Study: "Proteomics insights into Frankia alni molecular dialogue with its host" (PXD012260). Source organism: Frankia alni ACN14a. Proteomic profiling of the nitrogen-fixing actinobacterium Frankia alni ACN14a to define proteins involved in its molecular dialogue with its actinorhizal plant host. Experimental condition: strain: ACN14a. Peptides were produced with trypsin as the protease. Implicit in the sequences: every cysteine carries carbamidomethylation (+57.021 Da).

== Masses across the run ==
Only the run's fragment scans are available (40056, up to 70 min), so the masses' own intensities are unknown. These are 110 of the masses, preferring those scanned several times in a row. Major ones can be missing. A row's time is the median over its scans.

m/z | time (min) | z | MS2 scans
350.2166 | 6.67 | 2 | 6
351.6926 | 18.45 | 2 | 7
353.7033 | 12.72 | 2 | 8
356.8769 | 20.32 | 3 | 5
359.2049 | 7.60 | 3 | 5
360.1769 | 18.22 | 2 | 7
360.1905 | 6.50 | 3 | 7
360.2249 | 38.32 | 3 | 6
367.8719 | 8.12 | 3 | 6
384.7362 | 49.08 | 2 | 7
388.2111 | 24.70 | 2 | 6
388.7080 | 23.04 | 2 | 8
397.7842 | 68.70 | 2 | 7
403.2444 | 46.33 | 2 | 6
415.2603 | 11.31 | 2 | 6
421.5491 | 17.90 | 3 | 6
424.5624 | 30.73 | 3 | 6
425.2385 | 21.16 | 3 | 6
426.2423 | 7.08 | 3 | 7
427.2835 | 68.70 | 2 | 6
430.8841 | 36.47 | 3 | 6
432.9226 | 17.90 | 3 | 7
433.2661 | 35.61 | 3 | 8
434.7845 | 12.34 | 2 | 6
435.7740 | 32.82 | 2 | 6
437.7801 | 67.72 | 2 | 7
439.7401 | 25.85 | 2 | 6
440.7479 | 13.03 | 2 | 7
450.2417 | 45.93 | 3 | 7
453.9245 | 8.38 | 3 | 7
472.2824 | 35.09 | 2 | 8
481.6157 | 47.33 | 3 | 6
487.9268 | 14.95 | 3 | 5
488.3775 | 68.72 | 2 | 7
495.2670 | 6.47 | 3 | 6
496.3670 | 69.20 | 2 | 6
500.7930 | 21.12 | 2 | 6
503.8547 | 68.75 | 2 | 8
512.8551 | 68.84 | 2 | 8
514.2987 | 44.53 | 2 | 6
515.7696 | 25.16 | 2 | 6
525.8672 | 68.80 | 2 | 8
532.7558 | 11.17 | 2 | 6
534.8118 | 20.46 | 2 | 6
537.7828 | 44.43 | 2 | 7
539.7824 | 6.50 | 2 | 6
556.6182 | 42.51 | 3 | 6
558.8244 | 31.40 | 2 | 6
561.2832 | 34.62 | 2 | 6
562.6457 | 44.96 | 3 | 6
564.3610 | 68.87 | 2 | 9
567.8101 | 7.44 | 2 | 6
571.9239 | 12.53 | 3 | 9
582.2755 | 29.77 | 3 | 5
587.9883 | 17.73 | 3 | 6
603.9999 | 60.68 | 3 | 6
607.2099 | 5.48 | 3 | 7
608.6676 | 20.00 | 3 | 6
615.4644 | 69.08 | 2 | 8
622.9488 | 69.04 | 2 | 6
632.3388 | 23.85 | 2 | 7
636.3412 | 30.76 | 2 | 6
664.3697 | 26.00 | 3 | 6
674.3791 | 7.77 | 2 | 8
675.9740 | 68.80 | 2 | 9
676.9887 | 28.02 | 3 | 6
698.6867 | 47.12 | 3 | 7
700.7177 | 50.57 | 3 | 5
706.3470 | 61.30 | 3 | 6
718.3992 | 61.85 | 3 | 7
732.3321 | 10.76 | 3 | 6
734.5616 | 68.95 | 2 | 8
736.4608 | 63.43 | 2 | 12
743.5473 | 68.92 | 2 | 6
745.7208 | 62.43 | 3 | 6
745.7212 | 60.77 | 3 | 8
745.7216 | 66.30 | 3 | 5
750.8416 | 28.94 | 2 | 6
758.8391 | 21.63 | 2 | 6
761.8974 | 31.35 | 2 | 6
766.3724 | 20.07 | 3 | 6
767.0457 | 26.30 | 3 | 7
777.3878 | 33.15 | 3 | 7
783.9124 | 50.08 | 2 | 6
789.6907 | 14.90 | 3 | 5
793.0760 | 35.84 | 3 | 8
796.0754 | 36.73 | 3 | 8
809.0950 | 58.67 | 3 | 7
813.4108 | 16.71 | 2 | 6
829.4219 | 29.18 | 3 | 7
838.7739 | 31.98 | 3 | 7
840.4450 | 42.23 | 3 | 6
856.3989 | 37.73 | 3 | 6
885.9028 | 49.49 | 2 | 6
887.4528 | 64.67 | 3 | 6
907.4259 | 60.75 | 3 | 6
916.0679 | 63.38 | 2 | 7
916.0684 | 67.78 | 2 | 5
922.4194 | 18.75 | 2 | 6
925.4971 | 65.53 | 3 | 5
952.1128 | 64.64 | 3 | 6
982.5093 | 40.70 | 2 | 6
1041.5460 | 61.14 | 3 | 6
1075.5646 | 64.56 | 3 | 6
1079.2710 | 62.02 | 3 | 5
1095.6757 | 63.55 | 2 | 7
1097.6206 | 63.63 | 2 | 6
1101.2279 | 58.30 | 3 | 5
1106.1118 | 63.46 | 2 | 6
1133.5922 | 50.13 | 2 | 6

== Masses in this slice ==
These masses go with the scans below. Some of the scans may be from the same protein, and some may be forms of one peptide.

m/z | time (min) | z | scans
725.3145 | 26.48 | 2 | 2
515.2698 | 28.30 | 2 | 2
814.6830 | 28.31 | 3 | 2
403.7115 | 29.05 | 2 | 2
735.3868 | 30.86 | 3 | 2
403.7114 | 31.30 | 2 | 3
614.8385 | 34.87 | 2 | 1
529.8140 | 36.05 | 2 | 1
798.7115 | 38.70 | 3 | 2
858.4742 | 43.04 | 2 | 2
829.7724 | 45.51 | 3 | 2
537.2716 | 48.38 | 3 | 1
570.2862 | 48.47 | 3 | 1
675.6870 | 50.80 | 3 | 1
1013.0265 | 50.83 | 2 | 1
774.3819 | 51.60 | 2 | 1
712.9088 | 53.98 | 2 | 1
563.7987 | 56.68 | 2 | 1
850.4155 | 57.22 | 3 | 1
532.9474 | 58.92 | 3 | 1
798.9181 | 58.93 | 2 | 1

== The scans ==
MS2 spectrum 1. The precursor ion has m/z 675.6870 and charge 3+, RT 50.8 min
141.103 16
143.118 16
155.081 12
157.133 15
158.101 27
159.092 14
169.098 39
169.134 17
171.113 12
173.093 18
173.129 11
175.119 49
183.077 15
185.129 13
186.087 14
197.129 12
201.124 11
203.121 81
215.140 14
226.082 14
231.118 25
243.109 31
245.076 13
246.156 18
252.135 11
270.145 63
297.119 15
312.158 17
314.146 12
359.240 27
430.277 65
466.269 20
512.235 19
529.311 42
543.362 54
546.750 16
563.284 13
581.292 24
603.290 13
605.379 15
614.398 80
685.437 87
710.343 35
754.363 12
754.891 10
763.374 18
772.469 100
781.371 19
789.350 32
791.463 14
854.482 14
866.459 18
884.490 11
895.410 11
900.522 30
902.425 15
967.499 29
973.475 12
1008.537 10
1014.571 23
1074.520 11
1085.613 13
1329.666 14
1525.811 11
Assigned peaks: 175.119 y1+ +R; 246.156 y2+ +A; 359.240 y3+ +L; 430.277 y4+ +A; 543.362 y5+ +L; 614.398 y6+ +A; 685.437 y7+ +A; 772.469 y8+ +S; 900.522 y9+ +Q; 1014.571 y10+ +N; 1085.613 y11+ +A; 1329.666 y13+ +DE; 1525.811 y15+ +PV; 231.118 b2+ +MV; 754.891 y15-NH3++; 203.121 a2+; 141.103 int PA-CO; 155.081 int AT-H2O; 157.133 int AL-CO; 169.098 int PA; 169.134 int VP-CO; 173.093 int AT; 185.129 int AL; 186.087 int AN; 197.129 int VP; 243.109 int NQ; 245.076 int DE; 252.135 int PAT-H2O; 270.145 int PAT; 312.158 int PVD; 314.146 int ANQ; 466.269 int PATPV; 512.235 int PVDEA; 581.292 int PATPVD
Possible identities:
1. MVPATPVDEANQSAALALAR (prob. 99%)
From: Aminoglycoside phospho-transferase (FRAAL5493, Q0REI4)

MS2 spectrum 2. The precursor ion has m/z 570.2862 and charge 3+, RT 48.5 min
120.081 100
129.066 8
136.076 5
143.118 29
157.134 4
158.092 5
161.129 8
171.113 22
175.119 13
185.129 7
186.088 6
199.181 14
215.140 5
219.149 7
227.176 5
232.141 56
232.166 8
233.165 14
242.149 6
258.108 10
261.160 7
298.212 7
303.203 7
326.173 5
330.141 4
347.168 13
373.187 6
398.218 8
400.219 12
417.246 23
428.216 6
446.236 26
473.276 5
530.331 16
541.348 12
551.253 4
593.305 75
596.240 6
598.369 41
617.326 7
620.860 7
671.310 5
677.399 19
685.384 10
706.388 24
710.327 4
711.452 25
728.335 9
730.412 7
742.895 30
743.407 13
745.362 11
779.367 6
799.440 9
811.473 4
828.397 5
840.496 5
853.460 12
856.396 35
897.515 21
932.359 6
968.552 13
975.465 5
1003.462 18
Assigned peaks: 175.119 y1+ +R; 232.141 y2+ +G; 347.168 y3+ +D; 446.236 y4+ +V; 593.305 y5+ +F; 706.388 y6+ +L; 853.460 y7+ +F; 261.160 b2+ +FI; 398.218 b3+ +H; 671.310 b6+ +GDT; 728.335 b7+ +G; 856.396 b8+ +Q; 1003.462 b9+ +F; 158.092 y1-NH3+; 330.141 y3-NH3+; 710.327 b7-H2O+; 233.165 a2+; 828.397 a8+; 975.465 a9+; 186.088 int GQ; 120.081 imm F
Possible identities:
1. FIHGDTGQFLFVDGR (prob. 99%)
From: Aminoglycoside phospho-transferase (FRAAL5493, Q0REI4)
Apparently also in the isolation window: GLAGELGPLGVR [z=2] - 171.113 b2+; 242.149 b3+; 428.216 b5+; 541.348 y5+; 598.369 y6+; 711.452 y7+; 840.496 y8+; 897.515 y9+; 968.552 y10+

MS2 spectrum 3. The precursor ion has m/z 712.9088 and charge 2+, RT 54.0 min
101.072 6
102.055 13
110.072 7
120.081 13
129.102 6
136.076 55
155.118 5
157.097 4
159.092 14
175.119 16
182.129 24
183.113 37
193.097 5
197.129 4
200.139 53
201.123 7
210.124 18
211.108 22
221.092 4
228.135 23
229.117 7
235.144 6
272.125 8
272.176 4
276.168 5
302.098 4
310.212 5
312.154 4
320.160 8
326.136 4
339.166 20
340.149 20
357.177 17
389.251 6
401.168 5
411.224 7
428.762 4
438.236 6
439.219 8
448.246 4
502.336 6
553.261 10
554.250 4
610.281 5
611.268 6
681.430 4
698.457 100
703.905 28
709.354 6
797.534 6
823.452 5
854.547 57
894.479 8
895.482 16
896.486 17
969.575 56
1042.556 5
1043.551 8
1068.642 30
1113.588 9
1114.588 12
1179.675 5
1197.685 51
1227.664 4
Assigned peaks: 175.119 y1+ +R; 276.168 y2+ +T; 389.251 y3+ +L; 502.336 y4+ +L; 698.457 y6+ +PV; 854.547 y8+ +GV; 969.575 y9+ +D; 1068.642 y10+ +V; 1197.685 y11+ +E; 228.135 b2+ +QV; 357.177 b3+ +E; 681.430 y6-NH3+; 1179.675 y11-H2O+; 210.124 b2-H2O+; 211.108 b2-NH3+; 339.166 b3-H2O+; 340.149 b3-NH3+; 438.236 b4-H2O+; 439.219 b4-NH3+; 553.261 b5-H2O+; 554.250 b5-NH3+; 610.281 b6-H2O+; 611.268 b6-NH3+; 709.354 b7-H2O+; 101.072 a1+; 200.139 a2+; 703.905 parent-H2O++; 129.102 int GV-CO; 157.097 int GV; 197.129 int VP; 201.123 int VE-CO; 229.117 int VE; 272.125 int VDG; 310.212 int PVL; 401.168 int EVDG; 102.055 imm E
Possible identities:
1. QVEVDGVPVLLTR (prob. 99%)
From: Rieske Fe-S membrane protein (FRAAL4041, Q0RII5)

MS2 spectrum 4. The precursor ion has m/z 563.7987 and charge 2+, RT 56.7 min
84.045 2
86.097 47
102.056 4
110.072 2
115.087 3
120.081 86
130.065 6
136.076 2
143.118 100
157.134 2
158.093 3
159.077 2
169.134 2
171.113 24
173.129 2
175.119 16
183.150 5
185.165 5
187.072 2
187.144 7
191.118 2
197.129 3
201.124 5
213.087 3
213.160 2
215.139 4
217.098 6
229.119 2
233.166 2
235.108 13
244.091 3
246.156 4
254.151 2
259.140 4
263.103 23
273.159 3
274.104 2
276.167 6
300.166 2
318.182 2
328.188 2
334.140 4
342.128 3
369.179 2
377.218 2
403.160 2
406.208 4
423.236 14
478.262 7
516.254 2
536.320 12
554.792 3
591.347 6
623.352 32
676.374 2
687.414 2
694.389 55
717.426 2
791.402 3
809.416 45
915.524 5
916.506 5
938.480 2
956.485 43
Assigned peaks: 175.119 y1+ +R; 276.167 y2+ +T; 423.236 y3+ +F; 536.320 y4+ +L; 623.352 y5+ +S; 694.389 y6+ +A; 809.416 y7+ +D; 956.485 y8+ +F; 171.113 b2+ +GI; 318.182 b3+ +F; 158.093 y1-NH3+; 259.140 y2-NH3+; 406.208 y3-NH3+; 676.374 y6-H2O+; 791.402 y7-H2O+; 938.480 y8-H2O+; 143.118 a2+; 554.792 parent-H2O++; 159.077 int AS; 173.129 int SL-CO; 187.072 int DA; 201.124 int SL; 235.108 int FD-CO; 263.103 int FD; 274.104 int DAS; 334.140 int FDA; 86.097 imm L/I; 120.081 imm F
Possible identities:
1. GIFDASLFTR (prob. 99%)
From: Sugar transport protein (ABC superfamily, membrane) (FRAAL3763, Q0RJA6)

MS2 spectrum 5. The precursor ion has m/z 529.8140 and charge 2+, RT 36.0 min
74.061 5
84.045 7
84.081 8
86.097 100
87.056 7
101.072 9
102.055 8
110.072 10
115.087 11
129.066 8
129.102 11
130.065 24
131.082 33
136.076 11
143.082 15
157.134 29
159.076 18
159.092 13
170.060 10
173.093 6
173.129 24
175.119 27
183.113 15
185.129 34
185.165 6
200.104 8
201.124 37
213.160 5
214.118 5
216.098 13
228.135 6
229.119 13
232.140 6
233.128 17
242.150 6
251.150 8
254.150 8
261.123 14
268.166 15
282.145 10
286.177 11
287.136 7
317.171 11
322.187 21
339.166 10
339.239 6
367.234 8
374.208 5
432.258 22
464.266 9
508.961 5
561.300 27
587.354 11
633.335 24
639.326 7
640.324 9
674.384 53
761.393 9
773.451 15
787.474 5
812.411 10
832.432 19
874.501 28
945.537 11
Assigned peaks: 175.119 y1+ +R; 432.258 y4+ +GTV; 561.300 y5+ +E; 674.384 y6+ +L; 773.451 y7+ +V; 874.501 y8+ +T; 945.537 y9+ +A; 185.129 b2+ +IA; 286.177 b3+ +T; 464.266 y9-H2O++; 268.166 b3-H2O+; 367.234 b4-H2O+; 157.134 a2+; 131.082 int GT-CO; 159.076 int GT; 173.093 int AT; 173.129 int TV-CO; 183.113 int TV-H2O; 185.165 int VL-CO; 201.124 int TV; 213.160 int VL; 74.061 imm T; 84.045 imm E-H2O; 86.097 imm L/I; 102.055 imm E
Possible identities:
1. IATVLEGTVR (prob. 99%)
From: Aminoglycoside phospho-transferase (FRAAL5493, Q0REI4)

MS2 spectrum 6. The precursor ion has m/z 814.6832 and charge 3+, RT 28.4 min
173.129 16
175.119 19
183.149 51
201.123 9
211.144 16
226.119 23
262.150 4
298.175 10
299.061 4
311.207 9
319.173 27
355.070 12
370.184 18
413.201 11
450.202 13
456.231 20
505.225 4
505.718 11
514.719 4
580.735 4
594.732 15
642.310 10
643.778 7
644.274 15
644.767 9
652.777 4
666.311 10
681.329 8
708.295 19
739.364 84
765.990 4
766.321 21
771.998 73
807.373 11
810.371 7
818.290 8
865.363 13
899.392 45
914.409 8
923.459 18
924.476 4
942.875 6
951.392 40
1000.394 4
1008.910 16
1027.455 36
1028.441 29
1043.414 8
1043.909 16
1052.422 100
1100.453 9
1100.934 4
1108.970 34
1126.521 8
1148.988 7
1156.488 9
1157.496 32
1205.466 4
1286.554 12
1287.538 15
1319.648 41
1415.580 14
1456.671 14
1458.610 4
Assigned peaks: 175.119 y1+ +R; 262.150 y2+ +S; 319.173 y3+ +G; 456.231 y4+ +H; 642.310 y5+ +W; 739.364 y6+ +P; 370.184 y6++; 899.392 y7+ +C; 450.202 y7++; 1027.455 y8+ +Q; 1126.521 y9+ +V; 1286.554 y10+ +C; 643.778 y10++; 1458.610 y12+ +GD; 865.363 y14++ +RD; 951.392 y16++ +GD; 1008.910 y17++ +D; 1052.422 y18++ +S; 1108.970 y19++ +L; 1157.496 y20++ +P; 771.998 y20+++; 226.119 b3+ +GAP; 1156.488 b12+; 1415.580 b14+ +CV; 708.295 b14++; 505.225 y8-H2O++; 505.718 y8-NH3++; 942.875 y16-NH3++; 1000.394 y17-NH3++; 1043.414 y18-H2O++; 1043.909 y18-NH3++; 1100.453 y19-NH3++; 1148.988 y20-NH3++; 173.129 int LS-CO; 183.149 int PL-CO; 201.123 int LS; 211.144 int PL; 298.175 int PLS; 413.201 int PLSD
Possible identities:
1. GAPLSDGDRDGDCVQCPWHGSR (prob. 99%)
From: Rieske Fe-S membrane protein (FRAAL4041, Q0RII5)

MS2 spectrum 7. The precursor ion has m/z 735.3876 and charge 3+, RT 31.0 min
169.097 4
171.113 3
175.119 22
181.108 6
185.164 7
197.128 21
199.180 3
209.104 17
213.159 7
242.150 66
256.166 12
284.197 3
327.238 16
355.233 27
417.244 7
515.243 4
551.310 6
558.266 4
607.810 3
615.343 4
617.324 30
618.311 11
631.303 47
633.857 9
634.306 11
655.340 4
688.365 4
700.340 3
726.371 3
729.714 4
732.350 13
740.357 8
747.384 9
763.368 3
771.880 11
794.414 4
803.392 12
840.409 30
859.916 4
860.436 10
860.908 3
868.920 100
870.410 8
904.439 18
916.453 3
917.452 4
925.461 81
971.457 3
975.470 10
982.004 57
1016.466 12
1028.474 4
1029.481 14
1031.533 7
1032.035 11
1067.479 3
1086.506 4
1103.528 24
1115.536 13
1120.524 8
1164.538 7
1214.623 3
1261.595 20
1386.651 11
Assigned peaks: 175.119 y1+ +R; 417.244 y3+ +LE; 617.324 y5+ +AE; 732.350 y6+ +D; 803.392 y7+ +A; 904.439 y8+ +T; 975.470 y9+ +A; 1103.528 y10+ +Q; 1386.651 y13+ +PAD; 771.880 y14++ +R; 840.409 y15++ +H; 868.920 y16++ +G; 925.461 y17++ +L; 982.004 y18++ +L; 1031.533 y19++ +V; 242.150 b3+ +AAV; 355.233 b4+ +L; 551.310 b11++; 615.343 b12++ +Q; 794.414 b16++; 1086.506 y10-NH3+; 763.368 y14-NH3++; 859.916 y16-H2O++; 916.453 y17-H2O++; 327.238 a4+; 729.714 parent-NH3+++; 169.097 int PA; 171.113 int AV; 185.164 int VL-CO; 213.159 int VL; 284.197 int AVL; 1032.035 y19++ 13C
Possible identities:
1. AAVLLGHRPADQATADAELER (prob. 99%)
From: Aminoglycoside phospho-transferase (FRAAL5493, Q0REI4)

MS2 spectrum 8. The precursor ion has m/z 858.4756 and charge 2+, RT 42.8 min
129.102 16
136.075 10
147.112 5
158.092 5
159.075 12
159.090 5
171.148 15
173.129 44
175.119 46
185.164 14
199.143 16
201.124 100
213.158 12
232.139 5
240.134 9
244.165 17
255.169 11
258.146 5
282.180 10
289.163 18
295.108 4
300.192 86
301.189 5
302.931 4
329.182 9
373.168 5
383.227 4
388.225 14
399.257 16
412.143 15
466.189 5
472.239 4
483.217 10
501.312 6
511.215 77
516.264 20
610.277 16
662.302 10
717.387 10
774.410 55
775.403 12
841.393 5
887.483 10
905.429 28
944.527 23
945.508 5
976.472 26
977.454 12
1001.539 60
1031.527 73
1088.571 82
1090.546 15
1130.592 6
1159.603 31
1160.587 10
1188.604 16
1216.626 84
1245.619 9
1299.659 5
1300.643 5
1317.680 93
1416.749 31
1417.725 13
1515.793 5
Assigned peaks: 175.119 y1+ +R; 289.163 y2+ +N; 388.225 y3+ +V; 501.312 y4+ +I; 717.387 y6+ +SE; 774.410 y7+ +G; 887.483 y8+ +I; 944.527 y9+ +G; 1001.539 y10+ +G; 1088.571 y11+ +S; 1159.603 y12+ +A; 1216.626 y13+ +G; 1317.680 y14+ +T; 1416.749 y15+ +V; 1515.793 y16+ +V; 201.124 b2+ +TV; 300.192 b3+ +V; 399.257 b4+ +V; 158.092 y1-NH3+; 1299.659 y14-H2O+; 1300.643 y14-NH3+; 282.180 b3-H2O+; 173.129 a2+; 159.075 int TG; 171.148 int VV-CO; 185.164 int IV-CO; 199.143 int VV; 213.158 int IV; 240.134 int VTG-H2O; 258.146 int VTG; 329.182 int VTGA
Possible identities:
1. TVVVTGASGGIGSEIVNR (prob. 90%)
From: Short-chain dehydrogenase/reductase (FRAAL0420, Q0RTK3)

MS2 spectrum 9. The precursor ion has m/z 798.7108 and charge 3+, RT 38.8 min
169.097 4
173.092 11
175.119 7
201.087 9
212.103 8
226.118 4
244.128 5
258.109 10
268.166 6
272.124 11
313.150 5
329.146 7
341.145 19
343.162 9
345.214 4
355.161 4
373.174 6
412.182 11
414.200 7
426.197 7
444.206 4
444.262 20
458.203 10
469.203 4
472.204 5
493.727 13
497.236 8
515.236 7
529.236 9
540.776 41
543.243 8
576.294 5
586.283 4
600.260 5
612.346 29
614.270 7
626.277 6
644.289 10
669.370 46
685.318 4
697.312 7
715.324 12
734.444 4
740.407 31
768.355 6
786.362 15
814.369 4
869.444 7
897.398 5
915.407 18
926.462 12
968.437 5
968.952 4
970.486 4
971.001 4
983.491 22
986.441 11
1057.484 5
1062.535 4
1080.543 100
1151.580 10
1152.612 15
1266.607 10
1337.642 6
Assigned peaks: 175.119 y1+ +R; 444.262 y4+ +PTA; 612.346 y6+ +PA; 669.370 y7+ +G; 740.407 y8+ +A; 869.444 y9+ +E; 926.462 y10+ +G; 983.491 y11+ +G; 1080.543 y12+ +P; 540.776 y12++; 1151.580 y13+ +A; 576.294 y13++; 1266.607 y14+ +D; 1337.642 y15+ +A; 173.092 b2+ +TA; 244.128 b3+ +A; 373.174 b4+ +E; 444.206 b5+ +A; 644.289 b7+ +AE; 715.324 b8+ +A; 786.362 b9+ +A; 915.407 b10+ +E; 986.441 b11+ +A; 1057.484 b12+ +A; 1062.535 y12-H2O+; 226.118 b3-H2O+; 355.161 b4-H2O+; 426.197 b5-H2O+; 497.236 b6-H2O+; 626.277 b7-H2O+; 697.312 b8-H2O+; 768.355 b9-H2O+; 897.398 b10-H2O+; 968.437 b11-H2O+; 169.097 int AP; 201.087 int AE; 212.103 int PGG; 258.109 int AAD; 272.124 int AAE; 329.146 int AAAD; 341.145 int DAPG; 343.162 int AAEA; 412.182 int PGGEA; 469.203 int PGGEAG
Possible identities:
1. TAAEAAEAAEAAADAPGGEAGPAPTAR (prob. 99%)
From: Aminoglycoside phospho-transferase (FRAAL5493, Q0REI4)

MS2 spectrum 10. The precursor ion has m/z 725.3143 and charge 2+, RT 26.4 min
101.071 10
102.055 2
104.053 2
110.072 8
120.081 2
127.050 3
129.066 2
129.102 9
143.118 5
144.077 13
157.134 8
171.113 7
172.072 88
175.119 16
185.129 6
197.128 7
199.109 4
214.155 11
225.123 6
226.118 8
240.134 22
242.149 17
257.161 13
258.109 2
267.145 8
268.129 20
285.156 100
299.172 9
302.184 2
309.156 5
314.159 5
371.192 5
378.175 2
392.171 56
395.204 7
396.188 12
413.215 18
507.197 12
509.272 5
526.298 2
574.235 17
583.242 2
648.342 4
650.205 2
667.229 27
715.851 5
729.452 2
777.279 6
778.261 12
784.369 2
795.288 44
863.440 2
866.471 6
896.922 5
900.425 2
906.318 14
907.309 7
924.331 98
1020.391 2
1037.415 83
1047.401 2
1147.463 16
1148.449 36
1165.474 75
Assigned peaks: 175.119 y1+ +R; 392.171 y3+ +GC; 507.197 y4+ +D; 667.229 y5+ +C; 795.288 y6+ +Q; 924.331 y7+ +E; 1037.415 y8+ +I; 1165.474 y9+ +Q; 583.242 y9++; 172.072 b2+ +NG; 285.156 b3+ +I; 413.215 b4+ +Q; 526.298 b5+ +I; 650.205 y5-NH3+; 777.279 y6-H2O+; 778.261 y6-NH3+; 906.318 y7-H2O+; 907.309 y7-NH3+; 1020.391 y8-NH3+; 1147.463 y9-H2O+; 1148.449 y9-NH3+; 574.235 y9-H2O++; 267.145 b3-H2O+; 268.129 b3-NH3+; 395.204 b4-H2O+; 396.188 b4-NH3+; 509.272 b5-NH3+; 144.077 a2+; 257.161 a3+; 143.118 int GI-CO; 171.113 int GI; 214.155 int IQ-CO; 242.149 int IQ; 258.109 int EQ; 299.172 int GIQ; 371.192 int QIE; 101.071 imm Q; 102.055 imm E
Possible identities:
1. NGIQIEQCDGCR (prob. 99%)
From: Transcription factor zinc-finger domain-containing protein (FRAAL1615, Q0RQA6)

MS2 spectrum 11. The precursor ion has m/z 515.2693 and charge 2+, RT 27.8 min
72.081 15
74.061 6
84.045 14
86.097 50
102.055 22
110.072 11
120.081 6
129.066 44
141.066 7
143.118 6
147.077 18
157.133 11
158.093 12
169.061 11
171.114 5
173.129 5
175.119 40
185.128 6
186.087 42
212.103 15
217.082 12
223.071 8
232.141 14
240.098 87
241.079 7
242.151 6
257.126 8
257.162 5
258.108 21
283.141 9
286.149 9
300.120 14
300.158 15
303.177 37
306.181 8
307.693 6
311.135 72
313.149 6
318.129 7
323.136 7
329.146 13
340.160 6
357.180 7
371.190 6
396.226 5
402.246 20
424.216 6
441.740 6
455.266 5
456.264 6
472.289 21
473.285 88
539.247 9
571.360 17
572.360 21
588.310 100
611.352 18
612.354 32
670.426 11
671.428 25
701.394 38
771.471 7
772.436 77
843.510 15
Assigned peaks: 175.119 y1+ +R; 232.141 y2+ +G; 303.177 y3+ +A; 402.246 y4+ +V; 473.285 y5+ +A; 588.310 y6+ +D; 701.394 y7+ +L; 772.436 y8+ +A; 258.108 b2+ +EQ; 329.146 b3+ +A; 158.093 y1-NH3+; 286.149 y3-NH3+; 441.740 y9-H2O++; 240.098 b2-H2O+; 241.079 b2-NH3+; 311.135 b3-H2O+; 424.216 b4-H2O+; 539.247 b5-H2O+; 102.055 a1+; 129.066 int AG; 143.118 int AV-CO; 157.133 int AL-CO; 171.114 int AV; 185.128 int AL; 242.151 int AVA; 300.158 int ALD; 357.180 int DAVA; 371.190 int ALDA; 72.081 imm V; 84.045 imm E-H2O; 86.097 imm L/I
Possible identities:
1. EQALDAVAGR (prob. 99%)
From: Rieske Fe-S membrane protein (FRAAL4041, Q0RII5)
Apparently also in the isolation window: ANATVVPTVR [z=2] - 186.087 b2+; 257.126 b3+; 472.289 y4+; 571.360 y5+; 670.426 y6+; 771.471 y7+

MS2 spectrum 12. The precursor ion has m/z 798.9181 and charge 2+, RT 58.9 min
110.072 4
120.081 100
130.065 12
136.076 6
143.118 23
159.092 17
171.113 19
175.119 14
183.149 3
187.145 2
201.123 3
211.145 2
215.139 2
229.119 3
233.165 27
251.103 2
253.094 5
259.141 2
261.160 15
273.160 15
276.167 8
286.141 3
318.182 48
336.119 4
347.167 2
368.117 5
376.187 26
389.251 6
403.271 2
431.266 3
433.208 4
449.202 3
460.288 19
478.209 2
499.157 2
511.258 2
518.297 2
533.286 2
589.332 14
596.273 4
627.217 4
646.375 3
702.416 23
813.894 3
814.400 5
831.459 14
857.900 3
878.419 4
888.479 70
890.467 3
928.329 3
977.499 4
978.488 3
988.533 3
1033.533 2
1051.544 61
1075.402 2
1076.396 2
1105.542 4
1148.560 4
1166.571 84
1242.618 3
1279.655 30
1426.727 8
Assigned peaks: 175.119 y1+ +R; 276.167 y2+ +T; 389.251 y3+ +L; 460.288 y4+ +A; 589.332 y5+ +E; 702.416 y6+ +L; 831.459 y7+ +E; 888.479 y8+ +G; 1051.544 y9+ +Y; 1166.571 y10+ +D; 1279.655 y11+ +L; 1426.727 y12+ +F; 171.113 b2+ +GI; 318.182 b3+ +F; 431.266 b4+ +L; 259.141 y2-NH3+; 1033.533 y9-H2O+; 1148.560 y10-H2O+; 143.118 a2+; 403.271 a4+; 187.145 int LT-CO; 201.123 int LD-CO; 215.139 int LT; 229.119 int LD; 233.165 int IF-CO; 261.160 int IF; 336.119 int DYG; 376.187 int FLD; 449.202 int LDYG; 120.081 imm F; 136.076 imm Y
Possible identities:
1. GIFLDYGELEALTR (prob. 99%)
From: Transcription factor zinc-finger domain-containing protein (FRAAL1615, Q0RQA6)

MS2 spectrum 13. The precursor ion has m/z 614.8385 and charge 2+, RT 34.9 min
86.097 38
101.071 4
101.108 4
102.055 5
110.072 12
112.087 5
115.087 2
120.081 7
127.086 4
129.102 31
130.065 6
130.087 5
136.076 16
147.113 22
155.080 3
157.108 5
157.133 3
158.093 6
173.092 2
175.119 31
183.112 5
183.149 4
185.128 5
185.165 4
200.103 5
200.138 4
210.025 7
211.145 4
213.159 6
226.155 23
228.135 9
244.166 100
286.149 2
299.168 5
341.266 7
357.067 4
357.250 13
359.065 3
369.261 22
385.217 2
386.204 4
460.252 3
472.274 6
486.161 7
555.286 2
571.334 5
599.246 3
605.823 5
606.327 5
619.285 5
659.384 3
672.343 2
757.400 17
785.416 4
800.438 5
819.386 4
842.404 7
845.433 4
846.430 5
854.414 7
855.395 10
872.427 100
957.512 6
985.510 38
Assigned peaks: 147.113 y1+ +K; 244.166 y2+ +P; 357.250 y3+ +L; 872.427 b7+; 985.510 b8+ +L; 129.102 y1-H2O+; 130.087 y1-NH3+; 226.155 y2-H2O+; 854.414 b7-H2O+; 855.395 b7-NH3+; 957.512 a8+; 606.327 parent-NH3++; 157.133 int AL-CO; 183.149 int LP-CO; 185.128 int AL; 211.145 int LP; 86.097 imm L/I; 101.071 imm Q; 101.108 imm K; 102.055 imm E; 112.087 imm R-NH3; 136.076 imm Y
Possible identities:
1. (pyro)-QRLEQYALPK (prob. 40%)
From: Aminoglycoside phospho-transferase (FRAAL5493, Q0REI4), if the peptide is right

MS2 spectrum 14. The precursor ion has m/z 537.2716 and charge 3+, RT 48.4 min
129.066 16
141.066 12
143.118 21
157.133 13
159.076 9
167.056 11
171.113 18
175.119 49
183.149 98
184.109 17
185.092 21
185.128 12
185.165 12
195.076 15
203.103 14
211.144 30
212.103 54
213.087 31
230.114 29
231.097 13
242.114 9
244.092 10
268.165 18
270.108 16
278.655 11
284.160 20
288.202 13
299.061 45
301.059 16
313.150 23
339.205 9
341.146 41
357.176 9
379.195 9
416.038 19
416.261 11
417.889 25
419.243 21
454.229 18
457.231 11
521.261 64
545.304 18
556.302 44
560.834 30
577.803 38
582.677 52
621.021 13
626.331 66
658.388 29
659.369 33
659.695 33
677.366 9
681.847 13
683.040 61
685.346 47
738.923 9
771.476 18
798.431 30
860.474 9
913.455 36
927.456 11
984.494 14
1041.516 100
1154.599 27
Assigned peaks: 175.119 y1+ +R; 288.202 y2+ +I; 419.243 y3+ +M; 556.302 y4+ +H; 278.655 y4++; 685.346 y5+ +E; 798.431 y6+ +I; 913.455 y7+ +D; 457.231 y7++; 984.494 y8+ +A; 1041.516 y9+ +G; 521.261 y9++; 1154.599 y10+ +L; 577.803 y10++; 626.331 y11++ +P; 129.066 b2+ +AG; 230.114 b3+ +T; 681.847 y12-H2O++; 212.103 b3-H2O+; 341.146 b4-H2O+; 141.066 int GT-H2O; 143.118 int LG-CO; 159.076 int GT; 171.113 int LG; 183.149 int PL-CO; 203.103 int TE-CO; 211.144 int PL; 213.087 int TE-H2O; 231.097 int TE; 244.092 int GAD; 268.165 int PLG; 339.205 int PLGA; 357.176 int LGAD; 454.229 int PLGAD
Possible identities:
1. AGTEPLGADIEHMIR (prob. 99%)
From: Aminoglycoside phospho-transferase (FRAAL5493, Q0REI4)

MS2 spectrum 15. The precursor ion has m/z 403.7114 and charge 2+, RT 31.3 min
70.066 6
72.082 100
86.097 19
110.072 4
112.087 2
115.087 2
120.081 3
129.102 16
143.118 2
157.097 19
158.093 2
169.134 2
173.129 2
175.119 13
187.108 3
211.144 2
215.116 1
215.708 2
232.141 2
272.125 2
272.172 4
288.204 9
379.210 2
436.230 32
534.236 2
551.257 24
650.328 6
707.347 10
Assigned peaks: 175.119 y1+ +R; 551.257 y5+; 650.328 y6+ +V; 157.097 b2+ +GV; 158.093 y1-NH3+; 534.236 y5-NH3+; 129.102 a2+; 72.082 imm V; 112.087 imm R-NH3
Possible identities:
1. GVVM(ox)SAAR (prob. 25%)
From: Short-chain dehydrogenase/reductase (FRAAL0420, Q0RTK3), if the peptide is right

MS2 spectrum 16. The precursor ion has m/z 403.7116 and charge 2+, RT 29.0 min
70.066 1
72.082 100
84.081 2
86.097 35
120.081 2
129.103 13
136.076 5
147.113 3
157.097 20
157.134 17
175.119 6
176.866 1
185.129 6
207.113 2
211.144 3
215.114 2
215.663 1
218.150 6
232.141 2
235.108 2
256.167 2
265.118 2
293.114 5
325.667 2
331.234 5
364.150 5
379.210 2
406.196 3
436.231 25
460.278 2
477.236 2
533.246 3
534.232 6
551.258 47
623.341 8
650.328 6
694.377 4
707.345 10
Assigned peaks: none
Possible identities: unassigned
Part of the spectrum fits: LAYEIAK [z=2] - 147.113 y1+; 185.129 b2+; 218.150 y2+; 331.234 y3+; 460.278 y4+; 477.236 b4+; 623.341 y5+; 694.377 y6+

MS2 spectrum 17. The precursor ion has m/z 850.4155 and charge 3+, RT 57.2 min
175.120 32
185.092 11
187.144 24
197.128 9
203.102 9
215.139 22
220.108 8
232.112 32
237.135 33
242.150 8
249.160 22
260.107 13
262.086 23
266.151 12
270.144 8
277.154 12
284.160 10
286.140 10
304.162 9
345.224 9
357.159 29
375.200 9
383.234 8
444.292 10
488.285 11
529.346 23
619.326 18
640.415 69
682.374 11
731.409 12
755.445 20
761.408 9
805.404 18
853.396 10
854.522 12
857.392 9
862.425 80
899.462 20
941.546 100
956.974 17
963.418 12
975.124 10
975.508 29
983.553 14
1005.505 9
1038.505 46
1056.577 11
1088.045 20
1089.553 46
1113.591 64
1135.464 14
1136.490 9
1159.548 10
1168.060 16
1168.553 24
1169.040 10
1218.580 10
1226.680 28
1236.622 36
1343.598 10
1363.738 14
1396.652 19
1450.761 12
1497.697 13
Assigned peaks: 175.120 y1+ +R; 345.224 y3+ +GL; 529.346 y5+ +LA; 731.409 y7+ +SD; 941.546 y9+ +PL; 1056.577 y10+ +D; 1113.591 y11+ +G; 1226.680 y12+ +I; 1363.738 y13+ +H; 682.374 y13++; 1450.761 y14+ +S; 761.408 y15++ +A; 899.462 y17++ +FE; 956.974 y18++ +D; 1038.505 y19++ +Y; 1088.045 y20++ +V; 1168.060 y21++ +C; 1218.580 y22++ +T; 215.139 b2+ +IT; 853.396 b15++; 1159.548 y21-NH3++; 197.128 b2-H2O+; 357.159 b3-H2O+; 187.144 a2+; 232.112 int CV-CO; 242.150 int LAG; 260.107 int CV; 262.086 int TC; 286.140 int IGD; 1168.553 y21++ 13C
Possible identities:
1. ITCVYDFEASHIGDPLSDLAGLR (prob. 99%)
From: Aminoglycoside phospho-transferase (FRAAL5493, Q0REI4)

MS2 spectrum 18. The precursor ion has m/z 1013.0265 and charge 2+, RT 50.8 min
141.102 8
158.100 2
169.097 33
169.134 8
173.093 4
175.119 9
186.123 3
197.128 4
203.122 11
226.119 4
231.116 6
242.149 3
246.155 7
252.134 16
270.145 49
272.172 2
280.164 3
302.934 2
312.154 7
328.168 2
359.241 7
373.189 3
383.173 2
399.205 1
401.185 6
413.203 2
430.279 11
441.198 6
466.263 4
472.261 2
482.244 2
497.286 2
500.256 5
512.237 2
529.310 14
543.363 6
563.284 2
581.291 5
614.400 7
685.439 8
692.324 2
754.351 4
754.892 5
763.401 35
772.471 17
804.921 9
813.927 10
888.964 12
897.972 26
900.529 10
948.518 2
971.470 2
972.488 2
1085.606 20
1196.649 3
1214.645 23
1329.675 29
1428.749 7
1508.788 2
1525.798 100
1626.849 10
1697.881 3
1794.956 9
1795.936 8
Same neutral mass as scan 1, at another charge and at about the same time. Recurring here: that scan's y5+, y6+, y7+, y8+, y9+, y11+, y13+ and y15+.
Assigned peaks: 175.119 y1+ +R; 246.155 y2+ +A; 359.241 y3+ +L; 430.279 y4+ +A; 543.363 y5+ +L; 614.400 y6+ +A; 685.439 y7+ +A; 772.471 y8+ +S; 900.529 y9+ +Q; 1085.606 y11+ +AN; 1214.645 y12+ +E; 1329.675 y13+ +D; 1428.749 y14+ +V; 1525.798 y15+ +P; 763.401 y15++; 1626.849 y16+ +T; 813.927 y16++; 1697.881 y17+ +A; 1794.956 y18+ +P; 897.972 y18++; 231.116 b2+ +MV; 328.168 b3+ +P; 399.205 b4+ +A; 500.256 b5+ +T; 1196.649 y12-H2O+; 1508.788 y15-NH3+; 754.892 y15-NH3++; 804.921 y16-H2O++; 888.964 y18-H2O++; 482.244 b5-H2O+; 203.122 a2+; 472.261 a5+; 141.102 int PA-CO; 169.097 int PA; 169.134 int VP-CO; 173.093 int AT; 197.128 int VP; 252.134 int PAT-H2O; 270.145 int PAT; 312.154 int PVD; 413.203 int TPVD; 441.198 int PVDE; 466.263 int PATPV; 512.237 int PVDEA; 581.291 int PATPVD
Possible identities:
1. MVPATPVDEANQSAALALAR (prob. 99%)
From: Aminoglycoside phospho-transferase (FRAAL5493, Q0REI4)

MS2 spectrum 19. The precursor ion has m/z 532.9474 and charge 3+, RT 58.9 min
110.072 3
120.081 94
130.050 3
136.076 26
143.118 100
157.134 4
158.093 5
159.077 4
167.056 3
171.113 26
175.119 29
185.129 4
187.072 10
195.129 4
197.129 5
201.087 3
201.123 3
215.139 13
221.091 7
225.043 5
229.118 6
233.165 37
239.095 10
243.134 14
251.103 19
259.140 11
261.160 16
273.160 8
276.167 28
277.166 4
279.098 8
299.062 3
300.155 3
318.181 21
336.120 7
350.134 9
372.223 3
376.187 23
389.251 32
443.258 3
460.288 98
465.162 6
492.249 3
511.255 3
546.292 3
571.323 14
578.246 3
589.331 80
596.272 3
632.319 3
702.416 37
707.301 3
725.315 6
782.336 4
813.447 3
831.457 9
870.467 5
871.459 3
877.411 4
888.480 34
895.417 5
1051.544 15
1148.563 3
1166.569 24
Same neutral mass as scan 12, in a different charge state and at about the same time. Shared peaks include that scan's y3+, y4+, y5+, y6+, y7+, y8+, y9+ and y10+.
Assigned peaks: 175.119 y1+ +R; 276.167 y2+ +T; 389.251 y3+ +L; 195.129 y3++; 460.288 y4+ +A; 589.331 y5+ +E; 702.416 y6+ +L; 831.457 y7+ +E; 888.480 y8+ +G; 1051.544 y9+ +Y; 1166.569 y10+ +D; 171.113 b2+ +GI; 318.181 b3+ +F; 546.292 b5+ +LD; 895.417 b8+ +YGE; 158.093 y1-NH3+; 259.140 y2-NH3+; 372.223 y3-NH3+; 443.258 y4-NH3+; 571.323 y5-H2O+; 813.447 y7-H2O+; 870.467 y8-H2O+; 871.459 y8-NH3+; 1148.563 y10-H2O+; 877.411 b8-H2O+; 143.118 a2+; 157.134 int AL-CO; 159.077 int GE-CO; 185.129 int AL; 187.072 int GE; 197.129 int LT-H2O; 201.087 int EA; 201.123 int LD-CO; 215.139 int LT; 221.091 int YG; 229.118 int LD; 233.165 int IF-CO; 243.134 int EL; 251.103 int DY-CO; 261.160 int IF; 279.098 int DY; 300.155 int GEL; 336.120 int DYG; 350.134 int YGE; 376.187 int FLD; 465.162 int DYGE; 120.081 imm F; 136.076 imm Y
Possible identities:
1. GIFLDYGELEALTR (prob. 99%)
From: Transcription factor zinc-finger domain-containing protein (FRAAL1615, Q0RQA6)

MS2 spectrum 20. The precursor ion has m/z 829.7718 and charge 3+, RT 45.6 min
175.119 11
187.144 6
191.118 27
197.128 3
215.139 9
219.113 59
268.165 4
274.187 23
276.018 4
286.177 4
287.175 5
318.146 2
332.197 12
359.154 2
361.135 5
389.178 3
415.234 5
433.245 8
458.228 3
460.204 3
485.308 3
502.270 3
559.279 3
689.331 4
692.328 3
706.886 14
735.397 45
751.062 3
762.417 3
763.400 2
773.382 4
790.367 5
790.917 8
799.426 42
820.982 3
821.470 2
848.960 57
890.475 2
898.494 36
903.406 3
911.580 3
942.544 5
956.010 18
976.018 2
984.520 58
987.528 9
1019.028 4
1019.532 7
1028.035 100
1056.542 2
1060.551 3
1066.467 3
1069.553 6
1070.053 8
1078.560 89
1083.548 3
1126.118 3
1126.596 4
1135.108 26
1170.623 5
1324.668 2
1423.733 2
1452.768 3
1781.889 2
Assigned peaks: 175.119 y1+ +R; 274.187 y2+ +V; 762.417 y6+; 987.528 y8+ +PQ; 706.886 y12++; 735.397 y13++ +G; 848.960 y15++ +VQ; 898.494 y16++ +V; 956.010 y17++ +D; 984.520 y18++ +G; 1028.035 y19++ +S; 1078.560 y20++ +T; 1135.108 y21++ +L; 1170.623 y22++ +A; 219.113 b2+ +FA; 332.197 b3+ +L; 433.245 b4+ +T; 692.328 b7+ +SGD; 799.426 b16++; 1126.596 y9-NH3+; 1452.768 y13-NH3+; 1019.028 y19-H2O++; 1069.553 y20-H2O++; 1070.053 y20-NH3++; 415.234 b4-H2O+; 502.270 b5-H2O+; 773.382 b8-H2O+; 191.118 a2+; 187.144 int LT-CO; 197.128 int PV; 215.139 int LT; 268.165 int ALT-H2O; 286.177 int ALT; 359.154 int SGDV; 361.135 int TSGD; 1019.532 y19-H2O++ 13C
Possible identities:
1. FALTSGDVVQGPATRPQPVYEVR (prob. 99%)
From: Rieske Fe-S membrane protein (FRAAL4041, Q0RII5)

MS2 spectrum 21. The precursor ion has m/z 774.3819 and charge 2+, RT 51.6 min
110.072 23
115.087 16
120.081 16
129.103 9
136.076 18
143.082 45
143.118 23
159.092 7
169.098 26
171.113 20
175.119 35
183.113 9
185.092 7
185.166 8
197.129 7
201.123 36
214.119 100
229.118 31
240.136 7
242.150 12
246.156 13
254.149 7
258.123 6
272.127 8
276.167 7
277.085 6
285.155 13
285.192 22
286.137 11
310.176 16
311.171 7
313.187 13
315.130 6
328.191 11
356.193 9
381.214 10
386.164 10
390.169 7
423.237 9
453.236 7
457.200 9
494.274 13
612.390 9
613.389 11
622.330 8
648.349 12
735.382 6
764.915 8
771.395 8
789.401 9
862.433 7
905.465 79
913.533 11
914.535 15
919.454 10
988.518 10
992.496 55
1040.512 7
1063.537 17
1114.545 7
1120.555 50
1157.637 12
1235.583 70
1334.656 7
Assigned peaks: 175.119 y1+ +R; 276.167 y2+ +T; 423.237 y3+ +F; 494.274 y4+ +A; 622.330 y5+ +Q; 905.465 y7+ +PW; 453.236 y7++; 992.496 y8+ +S; 1063.537 y9+ +A; 1120.555 y10+ +G; 1235.583 y11+ +D; 1334.656 y12+ +V; 143.082 b2+ +AA; 214.119 b3+ +A; 313.187 b4+ +V; 115.087 a2+; 285.192 a4+; 143.118 int AV-CO; 171.113 int AV; 185.092 int SP; 242.150 int AAV; 272.127 int VDG; 120.081 imm F; 159.092 imm W
Possible identities:
1. AAAVDGASPWQAFTR (prob. 99%)
From: Sugar transport protein (ABC superfamily, membrane) (FRAAL3763, Q0RJA6)

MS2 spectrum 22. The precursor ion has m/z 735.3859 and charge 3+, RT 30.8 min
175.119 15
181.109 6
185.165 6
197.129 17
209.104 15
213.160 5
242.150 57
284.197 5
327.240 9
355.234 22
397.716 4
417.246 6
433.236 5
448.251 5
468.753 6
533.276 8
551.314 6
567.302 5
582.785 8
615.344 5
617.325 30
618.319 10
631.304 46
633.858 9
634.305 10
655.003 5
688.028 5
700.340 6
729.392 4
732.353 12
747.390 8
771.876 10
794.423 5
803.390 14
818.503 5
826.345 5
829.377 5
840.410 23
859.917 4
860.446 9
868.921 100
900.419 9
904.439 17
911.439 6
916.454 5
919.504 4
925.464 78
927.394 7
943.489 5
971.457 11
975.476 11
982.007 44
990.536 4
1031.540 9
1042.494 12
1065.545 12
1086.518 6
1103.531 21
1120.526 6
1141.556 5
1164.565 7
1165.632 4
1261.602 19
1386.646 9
The same precursor as scan 7 and at about the same time. The peaks in common include scan 7's y10+, y13+, y14++, y15++, y16++, y17++, y18++ and y19++.
Assigned peaks: 175.119 y1+ +R; 417.246 y3+ +LE; 617.325 y5+ +AE; 732.353 y6+ +D; 803.390 y7+ +A; 904.439 y8+ +T; 975.476 y9+ +A; 1103.531 y10+ +Q; 1386.646 y13+ +PAD; 771.876 y14++ +R; 840.410 y15++ +H; 868.921 y16++ +G; 925.464 y17++ +L; 982.007 y18++ +L; 655.003 y18+++; 1031.540 y19++ +V; 688.028 y19+++; 242.150 b3+ +AAV; 355.234 b4+ +L; 818.503 b8+; 551.314 b11++ +PAD; 615.344 b12++ +Q; 794.423 b16++; 1086.518 y10-NH3+; 859.917 y16-H2O++; 916.454 y17-H2O++; 327.240 a4+; 185.165 int VL-CO; 213.160 int VL; 284.197 int AVL
Possible identities:
1. AAVLLGHRPADQATADAELER (prob. 99%)
From: Aminoglycoside phospho-transferase (FRAAL5493, Q0REI4)

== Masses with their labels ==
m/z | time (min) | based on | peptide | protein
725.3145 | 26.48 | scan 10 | NGIQIEQCDGCR | Transcription factor zinc-finger domain-containing protein (Q0RQA6)
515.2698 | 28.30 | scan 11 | EQALDAVAGR | Rieske Fe-S membrane protein (Q0RII5)
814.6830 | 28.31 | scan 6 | GAPLSDGDRDGDCVQCPWHGSR | Rieske Fe-S membrane protein (Q0RII5)
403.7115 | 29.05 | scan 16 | no label | -
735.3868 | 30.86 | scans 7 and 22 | AAVLLGHRPADQATADAELER | Aminoglycoside phospho-transferase (Q0REI4)
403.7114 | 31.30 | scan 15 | GVVM(ox)SAAR (only a guess) | Short-chain dehydrogenase/reductase (Q0RTK3), if the peptide is right
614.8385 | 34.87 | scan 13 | (pyro)-QRLEQYALPK (only a guess) | Aminoglycoside phospho-transferase (Q0REI4), if the peptide is right
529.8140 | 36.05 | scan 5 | IATVLEGTVR | Aminoglycoside phospho-transferase (Q0REI4)
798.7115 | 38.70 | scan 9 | TAAEAAEAAEAAADAPGGEAGPAPTAR | Aminoglycoside phospho-transferase (Q0REI4)
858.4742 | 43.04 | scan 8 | TVVVTGASGGIGSEIVNR | Short-chain dehydrogenase/reductase (Q0RTK3)
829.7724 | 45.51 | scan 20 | FALTSGDVVQGPATRPQPVYEVR | Rieske Fe-S membrane protein (Q0RII5)
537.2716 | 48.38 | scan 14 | AGTEPLGADIEHMIR | Aminoglycoside phospho-transferase (Q0REI4)
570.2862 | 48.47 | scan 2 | FIHGDTGQFLFVDGR | Aminoglycoside phospho-transferase (Q0REI4)
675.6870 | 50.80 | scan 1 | MVPATPVDEANQSAALALAR | Aminoglycoside phospho-transferase (Q0REI4)
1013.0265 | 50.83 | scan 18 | MVPATPVDEANQSAALALAR | Aminoglycoside phospho-transferase (Q0REI4)
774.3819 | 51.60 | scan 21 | AAAVDGASPWQAFTR | Sugar transport protein (ABC superfamily, membrane) (Q0RJA6)
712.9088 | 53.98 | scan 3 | QVEVDGVPVLLTR | Rieske Fe-S membrane protein (Q0RII5)
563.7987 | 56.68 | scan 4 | GIFDASLFTR | Sugar transport protein (ABC superfamily, membrane) (Q0RJA6)
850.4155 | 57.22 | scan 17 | ITCVYDFEASHIGDPLSDLAGLR | Aminoglycoside phospho-transferase (Q0REI4)
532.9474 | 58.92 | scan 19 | GIFLDYGELEALTR | Transcription factor zinc-finger domain-containing protein (Q0RQA6)
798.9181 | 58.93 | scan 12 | GIFLDYGELEALTR | Transcription factor zinc-finger domain-containing protein (Q0RQA6)

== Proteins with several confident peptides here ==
- Scans 1, 2, 5, 7, 9, 14, 17, 18 and 22: 7 peptides of Aminoglycoside phospho-transferase (FRAAL5493, Q0REI4). These scans cover residues 2-28, 218-255, 258-272, 357-366, 368-387 and 407-427 of its 472 residues. Scan 13 may belong here too.
- Scans 3, 6, 11 and 20: 4 peptides of Rieske Fe-S membrane protein (FRAAL4041, Q0RII5). These scans cover residues 14-23, 206-218 and 234-278 of its 309 residues.
- Scans 4 and 21: 2 peptides of Sugar transport protein (ABC superfamily, membrane) (FRAAL3763, Q0RJA6). These scans cover residues 26-35 and 138-152 of its 245 residues.
- Scans 10, 12 and 19: 2 peptides of Transcription factor zinc-finger domain-containing protein (FRAAL1615, Q0RQA6). These scans cover residues 20-45 of its 105 residues.